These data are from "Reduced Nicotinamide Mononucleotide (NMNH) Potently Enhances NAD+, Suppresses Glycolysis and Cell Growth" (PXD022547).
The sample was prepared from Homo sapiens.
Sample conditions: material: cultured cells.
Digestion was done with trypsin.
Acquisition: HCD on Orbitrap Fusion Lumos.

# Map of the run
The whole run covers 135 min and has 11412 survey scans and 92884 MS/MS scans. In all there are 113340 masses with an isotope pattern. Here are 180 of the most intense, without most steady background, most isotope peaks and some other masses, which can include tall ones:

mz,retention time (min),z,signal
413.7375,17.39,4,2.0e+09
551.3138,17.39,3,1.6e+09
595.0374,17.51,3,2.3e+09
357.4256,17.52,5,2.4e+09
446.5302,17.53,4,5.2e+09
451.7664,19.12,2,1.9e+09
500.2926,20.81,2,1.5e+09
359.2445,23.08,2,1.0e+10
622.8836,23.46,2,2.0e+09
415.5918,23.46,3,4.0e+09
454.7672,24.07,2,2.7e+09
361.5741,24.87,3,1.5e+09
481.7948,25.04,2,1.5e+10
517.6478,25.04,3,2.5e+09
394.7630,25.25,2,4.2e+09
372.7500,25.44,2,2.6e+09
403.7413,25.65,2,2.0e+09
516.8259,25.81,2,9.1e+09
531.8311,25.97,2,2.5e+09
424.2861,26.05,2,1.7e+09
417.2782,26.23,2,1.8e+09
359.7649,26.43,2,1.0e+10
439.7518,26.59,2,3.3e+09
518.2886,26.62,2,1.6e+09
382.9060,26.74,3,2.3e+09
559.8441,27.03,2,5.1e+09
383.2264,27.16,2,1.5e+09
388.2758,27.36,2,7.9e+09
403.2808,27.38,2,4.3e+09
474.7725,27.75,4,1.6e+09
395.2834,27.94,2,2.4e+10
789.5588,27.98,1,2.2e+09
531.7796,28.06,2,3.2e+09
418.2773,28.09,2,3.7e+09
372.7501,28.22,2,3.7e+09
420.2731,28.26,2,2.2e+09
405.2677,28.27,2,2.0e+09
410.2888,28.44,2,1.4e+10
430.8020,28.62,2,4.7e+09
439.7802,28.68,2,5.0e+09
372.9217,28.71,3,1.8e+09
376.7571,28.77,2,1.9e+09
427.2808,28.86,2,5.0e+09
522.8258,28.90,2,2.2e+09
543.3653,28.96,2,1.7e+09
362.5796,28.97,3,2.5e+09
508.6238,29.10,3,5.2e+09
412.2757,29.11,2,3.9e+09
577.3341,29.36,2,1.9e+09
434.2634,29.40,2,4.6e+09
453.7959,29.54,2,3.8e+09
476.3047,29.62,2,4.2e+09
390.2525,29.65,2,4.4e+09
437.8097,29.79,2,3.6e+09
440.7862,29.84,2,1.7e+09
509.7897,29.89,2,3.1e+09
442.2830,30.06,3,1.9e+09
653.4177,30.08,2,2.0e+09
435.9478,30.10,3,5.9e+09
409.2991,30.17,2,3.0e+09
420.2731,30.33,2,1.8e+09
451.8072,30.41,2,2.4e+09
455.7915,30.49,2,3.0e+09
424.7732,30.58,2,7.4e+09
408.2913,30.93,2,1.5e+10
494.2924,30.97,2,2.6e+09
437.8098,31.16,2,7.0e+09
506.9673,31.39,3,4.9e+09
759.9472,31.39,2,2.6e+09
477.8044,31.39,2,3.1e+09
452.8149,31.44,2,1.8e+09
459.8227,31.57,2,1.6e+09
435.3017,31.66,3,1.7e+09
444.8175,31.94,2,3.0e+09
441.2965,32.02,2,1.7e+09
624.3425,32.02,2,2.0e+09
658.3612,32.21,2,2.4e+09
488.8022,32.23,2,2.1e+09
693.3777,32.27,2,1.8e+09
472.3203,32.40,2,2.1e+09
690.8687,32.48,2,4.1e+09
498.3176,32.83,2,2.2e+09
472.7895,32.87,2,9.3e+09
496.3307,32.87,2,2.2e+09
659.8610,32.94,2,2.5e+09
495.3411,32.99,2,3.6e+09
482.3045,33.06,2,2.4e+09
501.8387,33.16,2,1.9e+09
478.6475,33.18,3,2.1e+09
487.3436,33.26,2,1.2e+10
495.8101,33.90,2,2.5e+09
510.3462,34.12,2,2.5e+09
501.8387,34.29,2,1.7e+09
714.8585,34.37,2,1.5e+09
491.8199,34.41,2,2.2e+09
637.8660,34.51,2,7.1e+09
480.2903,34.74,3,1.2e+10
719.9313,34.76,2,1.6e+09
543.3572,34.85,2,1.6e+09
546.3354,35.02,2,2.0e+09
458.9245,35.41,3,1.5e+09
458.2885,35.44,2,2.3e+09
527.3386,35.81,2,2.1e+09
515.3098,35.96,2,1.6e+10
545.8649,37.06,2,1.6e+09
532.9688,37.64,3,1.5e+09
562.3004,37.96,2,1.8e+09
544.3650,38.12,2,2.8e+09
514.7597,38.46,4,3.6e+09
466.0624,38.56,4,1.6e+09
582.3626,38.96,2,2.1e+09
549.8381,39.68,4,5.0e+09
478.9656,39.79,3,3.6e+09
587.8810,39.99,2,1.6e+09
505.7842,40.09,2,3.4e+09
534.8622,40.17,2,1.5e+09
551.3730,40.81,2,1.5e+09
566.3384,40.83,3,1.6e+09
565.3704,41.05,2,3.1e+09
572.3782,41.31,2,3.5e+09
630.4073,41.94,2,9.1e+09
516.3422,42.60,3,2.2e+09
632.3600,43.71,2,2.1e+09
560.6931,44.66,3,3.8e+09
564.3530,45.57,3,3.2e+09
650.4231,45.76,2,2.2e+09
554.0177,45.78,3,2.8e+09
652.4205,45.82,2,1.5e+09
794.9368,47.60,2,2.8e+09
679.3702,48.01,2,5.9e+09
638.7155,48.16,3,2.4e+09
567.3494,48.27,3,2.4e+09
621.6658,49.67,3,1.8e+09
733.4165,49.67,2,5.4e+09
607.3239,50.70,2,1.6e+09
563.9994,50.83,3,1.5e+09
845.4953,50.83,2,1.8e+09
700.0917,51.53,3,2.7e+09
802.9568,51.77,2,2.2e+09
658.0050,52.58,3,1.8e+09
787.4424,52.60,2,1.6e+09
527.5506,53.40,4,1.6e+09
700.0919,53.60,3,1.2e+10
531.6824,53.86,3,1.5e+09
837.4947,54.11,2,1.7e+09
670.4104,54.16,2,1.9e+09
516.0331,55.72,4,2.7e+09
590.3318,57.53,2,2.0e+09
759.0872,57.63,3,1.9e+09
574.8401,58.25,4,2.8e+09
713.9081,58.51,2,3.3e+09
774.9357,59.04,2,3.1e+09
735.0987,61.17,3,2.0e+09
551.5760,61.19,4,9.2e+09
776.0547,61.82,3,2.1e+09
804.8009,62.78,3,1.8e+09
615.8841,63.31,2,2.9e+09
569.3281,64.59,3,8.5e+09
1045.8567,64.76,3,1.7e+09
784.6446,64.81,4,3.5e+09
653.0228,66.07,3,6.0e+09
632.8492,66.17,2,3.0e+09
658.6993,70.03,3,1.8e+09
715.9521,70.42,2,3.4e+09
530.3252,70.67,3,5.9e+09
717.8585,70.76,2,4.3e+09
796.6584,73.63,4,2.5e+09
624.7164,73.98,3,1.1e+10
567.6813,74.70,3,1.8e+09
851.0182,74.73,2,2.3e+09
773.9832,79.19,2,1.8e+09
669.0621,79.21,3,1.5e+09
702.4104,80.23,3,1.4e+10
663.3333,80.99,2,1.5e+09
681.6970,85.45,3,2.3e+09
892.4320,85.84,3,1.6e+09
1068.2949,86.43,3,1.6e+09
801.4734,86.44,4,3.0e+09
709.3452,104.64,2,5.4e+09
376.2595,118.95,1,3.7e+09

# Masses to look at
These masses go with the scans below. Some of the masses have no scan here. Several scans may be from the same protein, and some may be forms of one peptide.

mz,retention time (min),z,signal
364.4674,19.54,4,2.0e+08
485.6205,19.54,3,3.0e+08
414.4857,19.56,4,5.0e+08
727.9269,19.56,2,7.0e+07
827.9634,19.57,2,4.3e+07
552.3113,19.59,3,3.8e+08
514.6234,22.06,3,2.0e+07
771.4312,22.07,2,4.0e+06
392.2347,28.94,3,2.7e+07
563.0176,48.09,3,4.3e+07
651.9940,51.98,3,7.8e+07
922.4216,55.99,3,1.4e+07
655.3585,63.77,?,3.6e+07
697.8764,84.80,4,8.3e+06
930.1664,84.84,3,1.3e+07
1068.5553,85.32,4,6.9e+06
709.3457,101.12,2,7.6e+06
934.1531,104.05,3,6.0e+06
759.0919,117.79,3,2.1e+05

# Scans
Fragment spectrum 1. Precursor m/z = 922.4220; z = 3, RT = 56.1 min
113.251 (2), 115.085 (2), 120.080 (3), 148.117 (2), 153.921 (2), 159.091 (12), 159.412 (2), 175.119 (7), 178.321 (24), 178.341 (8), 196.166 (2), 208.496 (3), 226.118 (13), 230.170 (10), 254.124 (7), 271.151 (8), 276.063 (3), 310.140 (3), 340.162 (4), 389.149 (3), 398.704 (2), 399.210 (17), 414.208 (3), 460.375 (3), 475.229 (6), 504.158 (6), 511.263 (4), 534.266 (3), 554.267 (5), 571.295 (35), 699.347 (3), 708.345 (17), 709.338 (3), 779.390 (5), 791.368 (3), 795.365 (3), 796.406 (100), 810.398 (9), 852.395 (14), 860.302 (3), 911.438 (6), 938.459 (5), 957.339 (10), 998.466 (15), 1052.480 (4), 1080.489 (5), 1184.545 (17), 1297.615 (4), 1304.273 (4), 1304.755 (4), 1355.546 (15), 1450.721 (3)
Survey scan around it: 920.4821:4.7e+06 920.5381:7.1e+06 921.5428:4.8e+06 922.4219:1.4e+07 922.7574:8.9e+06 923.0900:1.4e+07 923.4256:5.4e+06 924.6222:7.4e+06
Fragment annotation: 175.119: y1 | 571.295: y5 | 699.347: y6 | 796.406: y7 | 398.704: y7++ | 911.438: y8 | 998.466: y9 | 1184.545: y10 | 271.151: b2 | 399.210: b3 | 708.345: b6 | 852.395: b8 | 475.229: b9++ | 1080.489: b10 | 1355.546: b12 | 791.368: b14++ | 554.267: y5-NH3 | 254.124: b2-NH3 | 226.118: int QP | 276.063: int C(cam)D | 310.140: int PPD | 340.162: int PQN | 389.149: int C(cam)DL | 504.158: int PMC(cam)D | 159.091: immonium W
Possible peptides:
* NRQPPDSGPMC(cam)DLLWSDPQPQNGR - 0.99
Source protein: Serine/threonine-protein phosphatase 5 (PPP5C, P53041)

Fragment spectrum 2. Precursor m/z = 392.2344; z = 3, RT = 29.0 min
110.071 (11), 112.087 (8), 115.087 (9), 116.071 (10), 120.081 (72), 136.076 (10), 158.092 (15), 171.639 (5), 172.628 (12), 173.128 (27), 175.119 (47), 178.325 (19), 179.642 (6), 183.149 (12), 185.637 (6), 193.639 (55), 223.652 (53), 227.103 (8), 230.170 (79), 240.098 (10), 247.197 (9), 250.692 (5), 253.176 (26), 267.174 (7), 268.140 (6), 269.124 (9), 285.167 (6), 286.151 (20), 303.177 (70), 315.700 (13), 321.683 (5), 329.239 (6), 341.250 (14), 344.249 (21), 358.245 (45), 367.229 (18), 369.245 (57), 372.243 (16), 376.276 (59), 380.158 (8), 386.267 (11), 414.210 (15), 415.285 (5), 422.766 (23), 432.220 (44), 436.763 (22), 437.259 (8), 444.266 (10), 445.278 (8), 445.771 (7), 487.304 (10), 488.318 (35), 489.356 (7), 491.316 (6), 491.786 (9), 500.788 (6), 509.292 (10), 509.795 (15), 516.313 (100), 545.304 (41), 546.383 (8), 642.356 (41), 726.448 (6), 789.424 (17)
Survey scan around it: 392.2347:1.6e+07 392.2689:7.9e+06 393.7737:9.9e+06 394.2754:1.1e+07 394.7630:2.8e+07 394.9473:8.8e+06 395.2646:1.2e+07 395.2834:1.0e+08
Fragment annotation: 175.119: y1 | 303.177: y2 | 432.220: y3 | 545.304: y4 | 642.356: y5 | 321.683: y5++ | 789.424: y6 | 386.267: b1 | 193.639: b1++ | 267.174: b2++ | 315.700: b3++ | 372.243: b4++ | 436.763: b5++ | 500.788: b6++ | 158.092: y1-NH3 | 285.167: y2-H2O | 286.151: y2-NH3 | 414.210: y3-H2O | 516.313: b2-NH3 | 726.448: b4-NH3 | 491.786: b6-H2O++ | 112.087: immonium R-NH3 | 120.081: immonium F | 230.170: intact tag
Possible peptides:
* (tmt)-RFPLEQR - 0.99
Source protein: Mitochondrial disaggregase (CLPB, Q9H078)

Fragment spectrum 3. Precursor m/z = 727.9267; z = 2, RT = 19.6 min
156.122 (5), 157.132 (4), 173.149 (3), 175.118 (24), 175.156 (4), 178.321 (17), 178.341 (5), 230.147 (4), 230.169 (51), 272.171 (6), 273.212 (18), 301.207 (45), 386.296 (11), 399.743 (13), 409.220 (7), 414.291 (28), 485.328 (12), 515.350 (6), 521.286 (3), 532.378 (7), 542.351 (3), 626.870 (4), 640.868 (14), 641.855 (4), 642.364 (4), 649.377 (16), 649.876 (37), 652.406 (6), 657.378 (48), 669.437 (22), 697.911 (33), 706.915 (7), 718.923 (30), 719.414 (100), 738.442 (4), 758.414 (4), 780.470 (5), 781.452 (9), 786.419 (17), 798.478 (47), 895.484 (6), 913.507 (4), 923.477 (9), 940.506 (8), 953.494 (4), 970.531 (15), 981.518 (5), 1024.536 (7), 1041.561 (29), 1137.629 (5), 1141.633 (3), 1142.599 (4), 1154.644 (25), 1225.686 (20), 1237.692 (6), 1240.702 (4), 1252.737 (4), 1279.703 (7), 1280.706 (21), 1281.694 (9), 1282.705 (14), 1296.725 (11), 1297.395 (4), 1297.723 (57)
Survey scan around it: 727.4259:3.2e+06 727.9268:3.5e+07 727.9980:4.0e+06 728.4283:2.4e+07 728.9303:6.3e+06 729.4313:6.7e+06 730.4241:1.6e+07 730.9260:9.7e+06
Fragment annotation: 175.118: y1 | 532.378: y2 | 669.437: y3 | 798.478: y4 | 399.743: y4++ | 913.507: y5 | 970.531: y6 | 1041.561: y7 | 521.286: y7++ | 1154.644: y8 | 301.207: b1 | 414.291: b2 | 485.328: b3 | 542.351: b4 | 657.378: b5 | 786.419: b6 | 923.477: b7 | 640.868: b8++ | 515.350: y2-NH3 | 652.406: y3-NH3 | 780.470: y4-H2O | 781.452: y4-NH3 | 953.494: y6-NH3 | 1024.536: y7-NH3 | 1137.629: y8-NH3 | 273.212: a1 | 386.296: a2 | 895.484: a7 | 718.923: p-H2O++ | 719.414: p-NH3++ | 230.169: intact tag
Possible peptides:
* (tmt)-AIAGDEHK(tmt)R - 0.99
Source protein: Serine/threonine-protein phosphatase 5 (PPP5C, P53041)

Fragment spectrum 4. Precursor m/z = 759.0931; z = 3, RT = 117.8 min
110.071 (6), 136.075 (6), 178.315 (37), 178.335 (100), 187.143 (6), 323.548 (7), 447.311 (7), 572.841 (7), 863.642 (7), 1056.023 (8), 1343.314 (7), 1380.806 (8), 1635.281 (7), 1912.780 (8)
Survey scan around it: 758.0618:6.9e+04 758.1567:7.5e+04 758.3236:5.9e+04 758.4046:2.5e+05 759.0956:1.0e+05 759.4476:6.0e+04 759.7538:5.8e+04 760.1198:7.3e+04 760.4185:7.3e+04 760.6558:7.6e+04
Fragment annotation: none made
Possible peptides: no reliable match

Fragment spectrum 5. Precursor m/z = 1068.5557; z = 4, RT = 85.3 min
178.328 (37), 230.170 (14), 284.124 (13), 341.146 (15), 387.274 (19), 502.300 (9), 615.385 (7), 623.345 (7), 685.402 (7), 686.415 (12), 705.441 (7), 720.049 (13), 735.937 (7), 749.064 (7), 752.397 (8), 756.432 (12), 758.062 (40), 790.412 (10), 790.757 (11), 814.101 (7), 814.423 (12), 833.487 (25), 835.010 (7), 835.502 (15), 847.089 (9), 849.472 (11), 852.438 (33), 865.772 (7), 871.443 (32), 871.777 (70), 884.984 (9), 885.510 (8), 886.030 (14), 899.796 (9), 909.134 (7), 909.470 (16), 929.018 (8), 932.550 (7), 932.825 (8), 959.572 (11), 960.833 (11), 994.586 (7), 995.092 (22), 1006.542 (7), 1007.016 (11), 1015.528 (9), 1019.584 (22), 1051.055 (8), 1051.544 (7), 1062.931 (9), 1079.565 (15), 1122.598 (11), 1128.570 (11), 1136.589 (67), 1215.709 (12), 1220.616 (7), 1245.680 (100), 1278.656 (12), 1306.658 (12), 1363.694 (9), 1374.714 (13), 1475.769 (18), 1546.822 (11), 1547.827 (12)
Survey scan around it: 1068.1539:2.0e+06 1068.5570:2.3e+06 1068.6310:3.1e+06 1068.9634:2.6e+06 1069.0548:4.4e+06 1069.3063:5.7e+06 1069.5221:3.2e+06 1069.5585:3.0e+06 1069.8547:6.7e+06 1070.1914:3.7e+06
Fragment annotation: 387.274: y3 | 502.300: y4 | 615.385: y5 | 686.415: y6 | 833.487: y7 | 932.550: y8 | 1019.584: y9 | 1245.680: y11 | 623.345: y11++ | 1374.714: y12 | 1475.769: y13 | 1546.822: y14 | 685.402: b8++ | 756.432: b10++ | 849.472: b11++ | 884.984: b12++ | 1015.528: b15++ | 1051.055: b16++ | 1079.565: b17++ | 720.049: b17+++ | 1136.589: b18++ | 758.062: b18+++ | 790.412: b19+++ | 1220.616: b20++ | 814.101: b20+++ | 852.438: b21+++ | 1306.658: b22++ | 871.443: b22+++ | 909.134: b23+++ | 932.825: b24+++ | 1006.542: b15-H2O++ | 1007.016: b15-NH3++ | 284.124: int PAD | 341.146: int PADG | 230.170: intact tag | 871.777: b22+++ iso1 | 909.470: b23+++ iso1 | 1547.827: y14 iso1
Possible peptides:
* (tmt)-RPEAAK(tmt)EEAAWASSSAGNPADGLATEPESVFALDVLR - 0.99
Source protein: Surfeit locus protein 6 (SURF6, O75683)

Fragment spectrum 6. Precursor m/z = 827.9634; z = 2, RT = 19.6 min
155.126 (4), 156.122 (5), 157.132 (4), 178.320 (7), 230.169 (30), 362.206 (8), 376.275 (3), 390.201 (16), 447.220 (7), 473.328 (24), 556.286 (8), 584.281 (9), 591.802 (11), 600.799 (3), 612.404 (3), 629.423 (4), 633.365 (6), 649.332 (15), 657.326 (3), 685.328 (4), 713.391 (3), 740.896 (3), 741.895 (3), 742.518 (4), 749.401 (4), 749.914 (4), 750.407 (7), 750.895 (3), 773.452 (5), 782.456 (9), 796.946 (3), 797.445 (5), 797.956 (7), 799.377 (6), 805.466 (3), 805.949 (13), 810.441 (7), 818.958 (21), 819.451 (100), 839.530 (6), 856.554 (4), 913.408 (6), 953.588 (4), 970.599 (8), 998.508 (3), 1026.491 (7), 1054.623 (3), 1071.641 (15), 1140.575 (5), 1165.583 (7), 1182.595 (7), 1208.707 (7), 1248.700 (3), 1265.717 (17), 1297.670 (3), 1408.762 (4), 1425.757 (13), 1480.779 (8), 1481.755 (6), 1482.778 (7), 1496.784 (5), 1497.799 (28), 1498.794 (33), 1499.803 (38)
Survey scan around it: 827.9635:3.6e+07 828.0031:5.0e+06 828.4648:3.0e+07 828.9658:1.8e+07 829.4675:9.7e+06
Fragment annotation: 376.275: y1 | 473.328: y2 | 629.423: y3 | 742.518: y4 | 856.554: y5 | 970.599: y6 | 1071.641: y7 | 1208.707: y8 | 1265.717: y9 | 633.365: y9++ | 390.201: b1 | 447.220: b2 | 584.281: b3 | 685.328: b4 | 799.377: b5 | 913.408: b6 | 1026.491: b7 | 1182.595: b8 | 591.802: b8++ | 612.404: y3-NH3 | 839.530: y5-NH3 | 1054.623: y7-NH3 | 1248.700: y9-NH3 | 1165.583: b8-NH3 | 362.206: a1 | 556.286: a3 | 998.508: a7 | 818.958: p-H2O++ | 819.451: p-NH3++ | 230.169: intact tag
Possible peptides:
* (tmt)-C(cam)GHTNNLRPK(tmt) - 0.99
Source protein: Ubiquitin-ribosomal protein eL40 fusion protein (UBA52, P62987)

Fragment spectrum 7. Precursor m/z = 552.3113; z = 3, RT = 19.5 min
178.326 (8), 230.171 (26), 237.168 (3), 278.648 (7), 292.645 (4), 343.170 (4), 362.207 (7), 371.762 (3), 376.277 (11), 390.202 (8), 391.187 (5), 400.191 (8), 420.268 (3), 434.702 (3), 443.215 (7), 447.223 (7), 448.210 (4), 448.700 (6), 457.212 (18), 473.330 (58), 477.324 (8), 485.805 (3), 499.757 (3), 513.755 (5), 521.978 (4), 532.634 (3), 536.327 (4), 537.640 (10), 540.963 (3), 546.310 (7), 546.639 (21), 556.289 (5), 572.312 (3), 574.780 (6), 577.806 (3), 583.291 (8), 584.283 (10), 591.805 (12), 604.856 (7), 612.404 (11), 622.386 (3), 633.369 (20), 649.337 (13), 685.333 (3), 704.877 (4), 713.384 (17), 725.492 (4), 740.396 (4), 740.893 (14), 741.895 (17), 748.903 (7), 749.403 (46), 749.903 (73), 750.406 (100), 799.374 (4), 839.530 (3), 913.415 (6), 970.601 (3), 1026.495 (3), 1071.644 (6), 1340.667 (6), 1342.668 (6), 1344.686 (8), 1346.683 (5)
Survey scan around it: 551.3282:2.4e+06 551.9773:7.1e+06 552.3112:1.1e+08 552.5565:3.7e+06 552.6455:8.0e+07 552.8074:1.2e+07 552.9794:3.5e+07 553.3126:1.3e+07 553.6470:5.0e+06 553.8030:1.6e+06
The same neutral mass as scan 6, at another charge and at about the same time. Recurring here: that scan's b6, b7, b8++, y1, y2, y6, y7 and y9++.
Fragment annotation: 376.277: y1 | 473.330: y2 | 237.168: y2++ | 371.762: y4++ | 970.601: y6 | 485.805: y6++ | 1071.644: y7 | 536.327: y7++ | 604.856: y8++ | 633.369: y9++ | 390.202: b1 | 447.223: b2 | 584.283: b3 | 292.645: b3++ | 685.333: b4 | 343.170: b4++ | 799.374: b5 | 400.191: b5++ | 913.415: b6 | 457.212: b6++ | 1026.495: b7 | 513.755: b7++ | 591.805: b8++ | 612.404: y3-NH3 | 725.492: y4-NH3 | 839.530: y5-NH3 | 420.268: y5-NH3++ | 391.187: b5-H2O++ | 448.210: b6-H2O++ | 448.700: b6-NH3++ | 583.291: b8-NH3++ | 362.207: a1 | 556.289: a3 | 546.310: p-H2O+++ | 546.639: p-NH3+++ | 230.171: intact tag
Possible peptides:
* (tmt)-C(cam)GHTNNLRPK(tmt) - 0.99
Source protein: Ubiquitin-ribosomal protein eL40 fusion protein (UBA52, P62987)

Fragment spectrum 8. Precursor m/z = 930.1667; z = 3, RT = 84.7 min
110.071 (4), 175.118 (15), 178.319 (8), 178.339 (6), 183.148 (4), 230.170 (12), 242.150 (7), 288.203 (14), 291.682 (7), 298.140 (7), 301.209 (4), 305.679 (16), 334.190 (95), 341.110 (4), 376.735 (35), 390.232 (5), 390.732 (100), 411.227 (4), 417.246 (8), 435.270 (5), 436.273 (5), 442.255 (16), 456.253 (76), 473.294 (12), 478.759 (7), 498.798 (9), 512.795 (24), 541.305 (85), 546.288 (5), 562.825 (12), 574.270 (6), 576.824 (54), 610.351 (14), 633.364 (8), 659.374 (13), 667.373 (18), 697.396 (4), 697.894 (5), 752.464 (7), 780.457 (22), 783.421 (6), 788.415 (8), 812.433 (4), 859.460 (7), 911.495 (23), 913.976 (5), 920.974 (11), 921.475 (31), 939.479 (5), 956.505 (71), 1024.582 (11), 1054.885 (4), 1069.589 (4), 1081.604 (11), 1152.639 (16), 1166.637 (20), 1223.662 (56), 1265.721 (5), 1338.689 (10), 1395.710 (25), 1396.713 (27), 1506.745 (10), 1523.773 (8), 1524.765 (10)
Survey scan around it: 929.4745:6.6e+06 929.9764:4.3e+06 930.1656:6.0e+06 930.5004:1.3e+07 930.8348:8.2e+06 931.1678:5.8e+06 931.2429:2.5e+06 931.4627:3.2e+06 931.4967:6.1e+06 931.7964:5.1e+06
Fragment annotation: 175.118: y1 | 288.203: y2 | 417.246: y3 | 546.288: y4 | 659.374: y5 | 788.415: y6 | 859.460: y7 | 956.505: y8 | 478.759: y8++ | 1069.589: y9 | 1166.637: y10 | 1223.662: y11 | 1338.689: y12 | 1395.710: y13 | 1523.773: y14 | 301.209: b1 | 473.294: b3 | 610.351: b4 | 305.679: b4++ | 667.373: b5 | 334.190: b5++ | 780.457: b6 | 390.732: b6++ | 911.495: b7 | 456.253: b7++ | 1024.582: b8 | 512.795: b8++ | 1081.604: b9 | 541.305: b9++ | 1152.639: b10 | 576.824: b10++ | 1265.721: b11 | 633.364: b11++ | 697.396: b12++ | 783.421: b14++ | 939.479: y8-NH3 | 1506.745: y14-NH3 | 752.464: a6 | 242.150: int LQ | 298.140: int PAE | 411.227: int LPAE | 110.071: immonium H | 230.170: intact tag | 697.894: b12++ iso1 | 1396.713: y13 iso1 | 1524.765: y14 iso1
Possible peptides:
* (tmt)-AATHGLMLGALQGDGPLPAELEELR - 0.99
Source protein: RUS family member 1 (RUSF1, Q96GQ5)

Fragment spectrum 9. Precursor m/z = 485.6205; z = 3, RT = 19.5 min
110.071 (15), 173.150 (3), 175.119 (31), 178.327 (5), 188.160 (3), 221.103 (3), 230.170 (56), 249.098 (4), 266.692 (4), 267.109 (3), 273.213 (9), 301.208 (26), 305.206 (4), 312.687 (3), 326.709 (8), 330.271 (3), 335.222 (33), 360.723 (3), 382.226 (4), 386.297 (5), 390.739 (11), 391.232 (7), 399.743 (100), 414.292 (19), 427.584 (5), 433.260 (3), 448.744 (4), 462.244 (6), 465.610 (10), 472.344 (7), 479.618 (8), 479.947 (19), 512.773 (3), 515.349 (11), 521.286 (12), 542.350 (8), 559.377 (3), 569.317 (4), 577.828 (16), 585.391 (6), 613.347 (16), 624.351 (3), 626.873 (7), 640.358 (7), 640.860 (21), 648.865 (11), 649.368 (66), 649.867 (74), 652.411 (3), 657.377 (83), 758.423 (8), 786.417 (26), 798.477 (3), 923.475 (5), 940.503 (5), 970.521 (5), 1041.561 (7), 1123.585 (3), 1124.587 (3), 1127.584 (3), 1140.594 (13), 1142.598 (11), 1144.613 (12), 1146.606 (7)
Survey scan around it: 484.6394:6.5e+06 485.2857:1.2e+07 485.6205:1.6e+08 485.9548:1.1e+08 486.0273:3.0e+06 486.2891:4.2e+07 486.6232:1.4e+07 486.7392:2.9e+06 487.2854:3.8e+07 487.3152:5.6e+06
Same neutral mass as scan 3, in a different charge state and at about the same time. Shared peaks include scan 3's b6, b7, y1, y4, y4++, y6, y7 and y7++.
Fragment annotation: 175.119: y1 | 266.692: y2++ | 335.222: y3++ | 798.477: y4 | 399.743: y4++ | 970.521: y6 | 1041.561: y7 | 521.286: y7++ | 577.828: y8++ | 301.208: b1 | 414.292: b2 | 542.350: b4 | 657.377: b5 | 786.417: b6 | 923.475: b7 | 462.244: b7++ | 515.349: y2-NH3 | 652.411: y3-NH3 | 326.709: y3-NH3++ | 390.739: y4-H2O++ | 391.232: y4-NH3++ | 448.744: y5-NH3++ | 512.773: y7-NH3++ | 569.317: y8-NH3++ | 273.213: a1 | 386.297: a2 | 758.423: a6 | 479.618: p-H2O+++ | 479.947: p-NH3+++ | 249.098: int EH-H2O | 267.109: int EH | 110.071: immonium H | 230.170: intact tag
Possible peptides:
* (tmt)-AIAGDEHK(tmt)R - 0.99
Source protein: Serine/threonine-protein phosphatase 5 (PPP5C, P53041)

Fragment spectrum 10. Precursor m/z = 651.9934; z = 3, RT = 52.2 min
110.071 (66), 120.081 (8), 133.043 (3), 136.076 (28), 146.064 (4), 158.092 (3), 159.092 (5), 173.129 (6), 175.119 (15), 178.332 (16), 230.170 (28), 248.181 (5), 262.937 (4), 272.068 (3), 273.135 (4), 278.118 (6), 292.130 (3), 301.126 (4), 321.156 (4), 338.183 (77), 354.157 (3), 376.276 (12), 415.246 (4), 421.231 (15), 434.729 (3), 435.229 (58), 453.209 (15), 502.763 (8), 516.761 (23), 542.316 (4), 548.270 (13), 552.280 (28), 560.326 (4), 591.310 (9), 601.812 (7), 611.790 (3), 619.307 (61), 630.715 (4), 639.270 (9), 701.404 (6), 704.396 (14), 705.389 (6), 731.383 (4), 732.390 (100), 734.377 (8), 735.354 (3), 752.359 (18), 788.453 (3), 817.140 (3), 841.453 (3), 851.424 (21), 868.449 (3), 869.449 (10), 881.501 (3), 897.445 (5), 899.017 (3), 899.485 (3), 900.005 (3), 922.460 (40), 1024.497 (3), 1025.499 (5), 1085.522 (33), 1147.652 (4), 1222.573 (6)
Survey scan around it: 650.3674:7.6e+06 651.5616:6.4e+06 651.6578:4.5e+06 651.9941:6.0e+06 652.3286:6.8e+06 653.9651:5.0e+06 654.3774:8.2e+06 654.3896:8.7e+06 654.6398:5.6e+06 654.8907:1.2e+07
Fragment annotation: 175.119: y1 | 338.183: y2 | 453.209: y3 | 639.270: y5 | 752.359: y6 | 851.424: y7 | 922.460: y8 | 1085.522: y9 | 1222.573: y10 | 611.790: y10++ | 548.270: b3 | 619.307: b4 | 732.390: b5 | 869.449: b6 | 435.229: b6++ | 516.761: b7++ | 552.280: b8++ | 601.812: b9++ | 158.092: y1-NH3 | 321.156: y2-NH3 | 591.310: a4 | 704.396: a5 | 841.453: a6 | 110.071: immonium H | 133.043: immonium C(cam) | 136.076: immonium Y | 230.170: intact tag
Possible peptides:
* (tmt)-GC(cam)TALHYAVLADDYR - 0.99
Source protein: Mitochondrial disaggregase (CLPB, Q9H078)

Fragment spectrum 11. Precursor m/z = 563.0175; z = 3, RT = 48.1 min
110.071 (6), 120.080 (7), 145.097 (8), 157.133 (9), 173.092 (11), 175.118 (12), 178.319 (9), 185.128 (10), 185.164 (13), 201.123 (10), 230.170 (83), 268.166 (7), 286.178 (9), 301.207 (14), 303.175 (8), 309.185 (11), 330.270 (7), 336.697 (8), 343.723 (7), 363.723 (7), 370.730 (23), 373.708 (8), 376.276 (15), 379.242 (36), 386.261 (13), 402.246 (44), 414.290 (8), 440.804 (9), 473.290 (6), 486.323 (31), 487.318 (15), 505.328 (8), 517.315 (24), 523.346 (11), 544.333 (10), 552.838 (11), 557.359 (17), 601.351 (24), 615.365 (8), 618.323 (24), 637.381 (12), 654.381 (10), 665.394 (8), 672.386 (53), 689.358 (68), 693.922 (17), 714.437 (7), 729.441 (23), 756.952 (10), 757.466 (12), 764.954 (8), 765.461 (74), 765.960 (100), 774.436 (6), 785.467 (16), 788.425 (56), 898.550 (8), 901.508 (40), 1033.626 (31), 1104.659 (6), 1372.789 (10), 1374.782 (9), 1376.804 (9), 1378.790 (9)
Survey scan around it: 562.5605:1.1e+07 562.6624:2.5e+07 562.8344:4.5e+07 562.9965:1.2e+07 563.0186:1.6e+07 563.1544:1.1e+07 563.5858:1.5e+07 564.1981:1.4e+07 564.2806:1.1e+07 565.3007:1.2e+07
Fragment annotation: 376.276: y1 | 523.346: y2 | 440.804: y3++ | 505.328: y4++ | 637.381: y6++ | 693.922: y7++ | 301.207: b1 | 414.290: b2 | 120.080: immonium F | 230.170: intact tag
Possible peptides:
* (tmt)-ALTYEK(tmt)FK(tmt) - 0.90
Source protein: Serpin B8 (SERPINB8, P50452)

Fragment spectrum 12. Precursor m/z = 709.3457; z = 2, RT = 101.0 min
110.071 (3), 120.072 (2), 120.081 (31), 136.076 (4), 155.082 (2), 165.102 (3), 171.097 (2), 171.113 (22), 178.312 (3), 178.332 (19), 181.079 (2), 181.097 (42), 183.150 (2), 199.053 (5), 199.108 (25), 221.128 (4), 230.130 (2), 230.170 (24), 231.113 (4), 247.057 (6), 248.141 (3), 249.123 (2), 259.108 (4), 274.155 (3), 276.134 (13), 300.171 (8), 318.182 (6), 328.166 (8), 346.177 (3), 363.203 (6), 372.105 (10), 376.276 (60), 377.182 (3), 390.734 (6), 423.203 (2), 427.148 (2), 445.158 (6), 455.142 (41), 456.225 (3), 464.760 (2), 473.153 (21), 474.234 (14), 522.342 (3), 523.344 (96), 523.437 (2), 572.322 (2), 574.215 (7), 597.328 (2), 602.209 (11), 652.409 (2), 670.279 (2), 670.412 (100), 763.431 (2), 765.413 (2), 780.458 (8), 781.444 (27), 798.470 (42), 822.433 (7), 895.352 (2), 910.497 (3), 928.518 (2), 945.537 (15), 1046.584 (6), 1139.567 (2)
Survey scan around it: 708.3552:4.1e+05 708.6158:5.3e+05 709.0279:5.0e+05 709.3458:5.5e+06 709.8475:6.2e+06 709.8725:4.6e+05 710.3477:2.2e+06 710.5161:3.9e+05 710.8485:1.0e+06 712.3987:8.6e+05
Fragment annotation: none made
Possible peptides: not identified

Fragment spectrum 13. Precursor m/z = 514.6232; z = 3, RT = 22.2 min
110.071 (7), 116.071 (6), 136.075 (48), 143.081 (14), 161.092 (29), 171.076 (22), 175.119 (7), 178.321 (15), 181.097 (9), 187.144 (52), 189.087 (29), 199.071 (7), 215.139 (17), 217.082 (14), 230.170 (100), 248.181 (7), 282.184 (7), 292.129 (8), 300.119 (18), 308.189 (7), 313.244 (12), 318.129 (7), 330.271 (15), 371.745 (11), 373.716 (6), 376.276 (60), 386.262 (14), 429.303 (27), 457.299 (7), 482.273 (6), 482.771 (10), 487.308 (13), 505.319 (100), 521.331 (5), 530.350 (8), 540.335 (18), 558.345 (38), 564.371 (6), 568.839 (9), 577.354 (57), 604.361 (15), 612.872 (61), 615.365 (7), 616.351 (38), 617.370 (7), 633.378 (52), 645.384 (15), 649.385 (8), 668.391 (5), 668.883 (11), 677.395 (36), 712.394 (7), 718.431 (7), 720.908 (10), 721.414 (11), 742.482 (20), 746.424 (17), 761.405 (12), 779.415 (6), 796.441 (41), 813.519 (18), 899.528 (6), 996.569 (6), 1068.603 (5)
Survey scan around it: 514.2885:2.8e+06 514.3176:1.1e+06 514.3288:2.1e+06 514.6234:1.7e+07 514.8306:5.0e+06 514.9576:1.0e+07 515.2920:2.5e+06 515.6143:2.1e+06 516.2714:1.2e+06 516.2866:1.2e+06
Fragment annotation: 376.276: y1 | 505.319: y2 | 633.378: y3 | 796.441: y4 | 577.354: y5++ | 612.872: y6++ | 677.395: y7++ | 720.908: y8++ | 189.087: b2 | 318.129: b3 | 746.424: b5 | 373.716: b5++ | 487.308: y2-H2O | 615.365: y3-H2O | 616.351: y3-NH3 | 308.189: y3-H2O++ | 779.415: y4-NH3 | 568.839: y5-NH3++ | 604.361: y6-NH3++ | 668.391: y7-H2O++ | 668.883: y7-NH3++ | 712.394: y8-NH3++ | 171.076: b2-H2O | 300.119: b3-H2O | 161.092: a2 | 718.431: a5 | 199.071: int SE-H2O | 217.082: int SE | 292.129: int YQ | 429.303: int AK(tmt) | 521.331: int K(tmt)Y | 540.335: int EAK(tmt)-H2O | 558.345: int EAK(tmt) | 649.385: int K(tmt)YQ | 721.414: int EAK(tmt)Y | 136.075: immonium Y | 230.170: intact tag
Possible peptides:
* TSEAK(tmt)YQEK(tmt) - 0.99
Source protein: Mitochondrial disaggregase (CLPB, Q9H078)

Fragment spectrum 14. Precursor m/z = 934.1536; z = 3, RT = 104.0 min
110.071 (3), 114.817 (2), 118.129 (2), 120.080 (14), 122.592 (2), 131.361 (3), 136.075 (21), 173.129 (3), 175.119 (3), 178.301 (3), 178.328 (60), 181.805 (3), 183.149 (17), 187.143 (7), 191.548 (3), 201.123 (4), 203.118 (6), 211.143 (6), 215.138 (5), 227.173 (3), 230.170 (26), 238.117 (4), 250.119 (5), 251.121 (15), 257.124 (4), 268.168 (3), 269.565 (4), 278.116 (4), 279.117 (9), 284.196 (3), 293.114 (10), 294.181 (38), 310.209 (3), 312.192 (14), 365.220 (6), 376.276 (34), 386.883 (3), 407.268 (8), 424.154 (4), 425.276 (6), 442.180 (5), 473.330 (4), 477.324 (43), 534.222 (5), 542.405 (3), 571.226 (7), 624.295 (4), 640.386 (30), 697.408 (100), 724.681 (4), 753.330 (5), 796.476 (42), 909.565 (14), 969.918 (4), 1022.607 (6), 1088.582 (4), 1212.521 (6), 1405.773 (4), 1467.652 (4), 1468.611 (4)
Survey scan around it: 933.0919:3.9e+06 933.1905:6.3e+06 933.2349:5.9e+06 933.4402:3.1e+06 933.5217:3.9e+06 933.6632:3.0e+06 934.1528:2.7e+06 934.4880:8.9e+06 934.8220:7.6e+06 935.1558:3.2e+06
Fragment annotation: 376.276: y1 | 477.324: y2 | 640.386: y3 | 697.408: y4 | 796.476: y5 | 909.565: y6 | 279.117: b2 | 442.180: b3 | 571.226: b4 | 251.121: a2 | 173.129: int SI-CO | 183.149: int PL-CO | 187.143: int LT-CO | 201.123: int SI | 211.143: int PL | 215.138: int LT | 250.119: int NY-CO | 257.124: int GQA | 278.116: int NY | 293.114: int YE | 294.181: int PLT-H2O | 312.192: int PLT | 424.154: int MYE | 425.276: int PLTL | 120.080: immonium F | 136.075: immonium Y | 230.170: intact tag
Possible peptides:
* FMYEYSINYGQAPLTLLVGYTK(tmt) - 0.90
Source protein: Vitamin D-binding protein (GC, Q3MHN5, Bos taurus), a common contaminant

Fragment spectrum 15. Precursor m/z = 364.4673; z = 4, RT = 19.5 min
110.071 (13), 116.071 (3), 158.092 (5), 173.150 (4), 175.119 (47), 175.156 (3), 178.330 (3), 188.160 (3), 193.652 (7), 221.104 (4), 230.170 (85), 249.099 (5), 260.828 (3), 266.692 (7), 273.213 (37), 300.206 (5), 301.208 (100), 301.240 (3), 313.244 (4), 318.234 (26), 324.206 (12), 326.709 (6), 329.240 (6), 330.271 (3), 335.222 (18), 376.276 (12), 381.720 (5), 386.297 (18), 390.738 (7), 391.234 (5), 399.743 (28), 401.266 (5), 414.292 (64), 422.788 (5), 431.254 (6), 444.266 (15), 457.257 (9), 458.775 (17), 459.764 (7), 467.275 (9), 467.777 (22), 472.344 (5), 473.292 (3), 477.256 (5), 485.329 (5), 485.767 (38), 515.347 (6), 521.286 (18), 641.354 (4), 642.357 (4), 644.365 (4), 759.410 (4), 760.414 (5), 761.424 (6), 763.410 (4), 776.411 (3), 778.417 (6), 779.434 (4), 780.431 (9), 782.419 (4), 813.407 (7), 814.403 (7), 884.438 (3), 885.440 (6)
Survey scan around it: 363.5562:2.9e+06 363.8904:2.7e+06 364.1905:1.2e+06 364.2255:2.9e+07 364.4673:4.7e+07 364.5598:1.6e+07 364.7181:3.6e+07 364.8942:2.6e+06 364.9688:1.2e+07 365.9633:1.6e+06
The same neutral mass as scan 9, at another charge and at about the same time. Recurring here: that scan's b1, b2, y1, y2++, y3++, y4++ and y7++.
Fragment annotation: 175.119: y1 | 266.692: y2++ | 335.222: y3++ | 399.743: y4++ | 457.257: y5++ | 485.767: y6++ | 521.286: y7++ | 301.208: b1 | 414.292: b2 | 485.329: b3 | 158.092: y1-NH3 | 515.347: y2-NH3 | 326.709: y3-NH3++ | 390.738: y4-H2O++ | 391.234: y4-NH3++ | 477.256: y6-NH3++ | 273.213: a1 | 386.297: a2 | 110.071: immonium H | 230.170: intact tag
Possible peptides:
* (tmt)-AIAGDEHK(tmt)R - 0.99
Source protein: Serine/threonine-protein phosphatase 5 (PPP5C, P53041)

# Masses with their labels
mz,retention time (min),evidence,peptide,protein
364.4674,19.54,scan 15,(tmt)-AIAGDEHK(tmt)R,PPP5C
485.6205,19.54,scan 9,(tmt)-AIAGDEHK(tmt)R,PPP5C
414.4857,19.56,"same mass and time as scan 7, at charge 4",(tmt)-C(cam)GHTNNLRPK(tmt),UBA52
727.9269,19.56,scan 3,(tmt)-AIAGDEHK(tmt)R,PPP5C
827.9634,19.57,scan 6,(tmt)-C(cam)GHTNNLRPK(tmt),UBA52
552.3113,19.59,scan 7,(tmt)-C(cam)GHTNNLRPK(tmt),UBA52
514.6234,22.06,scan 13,TSEAK(tmt)YQEK(tmt),CLPB
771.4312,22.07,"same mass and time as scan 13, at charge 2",TSEAK(tmt)YQEK(tmt),CLPB
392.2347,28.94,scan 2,(tmt)-RFPLEQR,CLPB
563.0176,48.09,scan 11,(tmt)-ALTYEK(tmt)FK(tmt),SERPINB8
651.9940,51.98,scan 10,(tmt)-GC(cam)TALHYAVLADDYR,CLPB
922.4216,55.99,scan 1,NRQPPDSGPMC(cam)DLLWSDPQPQNGR,PPP5C
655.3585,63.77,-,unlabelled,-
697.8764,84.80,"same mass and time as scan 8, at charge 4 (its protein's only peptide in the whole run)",(tmt)-AATHGLMLGALQGDGPLPAELEELR,RUSF1 (rests on one peptide)
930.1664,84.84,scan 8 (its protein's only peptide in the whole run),(tmt)-AATHGLMLGALQGDGPLPAELEELR,RUSF1 (rests on one peptide)
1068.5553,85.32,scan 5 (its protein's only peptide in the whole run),(tmt)-RPEAAK(tmt)EEAAWASSSAGNPADGLATEPESVFALDVLR,SURF6 (rests on one peptide)
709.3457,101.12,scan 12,unlabelled,-
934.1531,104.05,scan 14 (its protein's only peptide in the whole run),FMYEYSINYGQAPLTLLVGYTK(tmt),"GC of Bos taurus, a contaminant (rests on one peptide)"
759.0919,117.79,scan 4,unlabelled,-

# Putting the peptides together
- Scans 1, 3, 9 and 15: 2 peptides of Serine/threonine-protein phosphatase 5 (PPP5C, P53041). These scans cover residues 151-159 and 372-395 of its 499 residues.
- Scans 2, 10 and 13: 3 peptides of Mitochondrial disaggregase (CLPB, Q9H078). These scans cover residues 266-280, 317-325 and 336-342 of its 707 residues.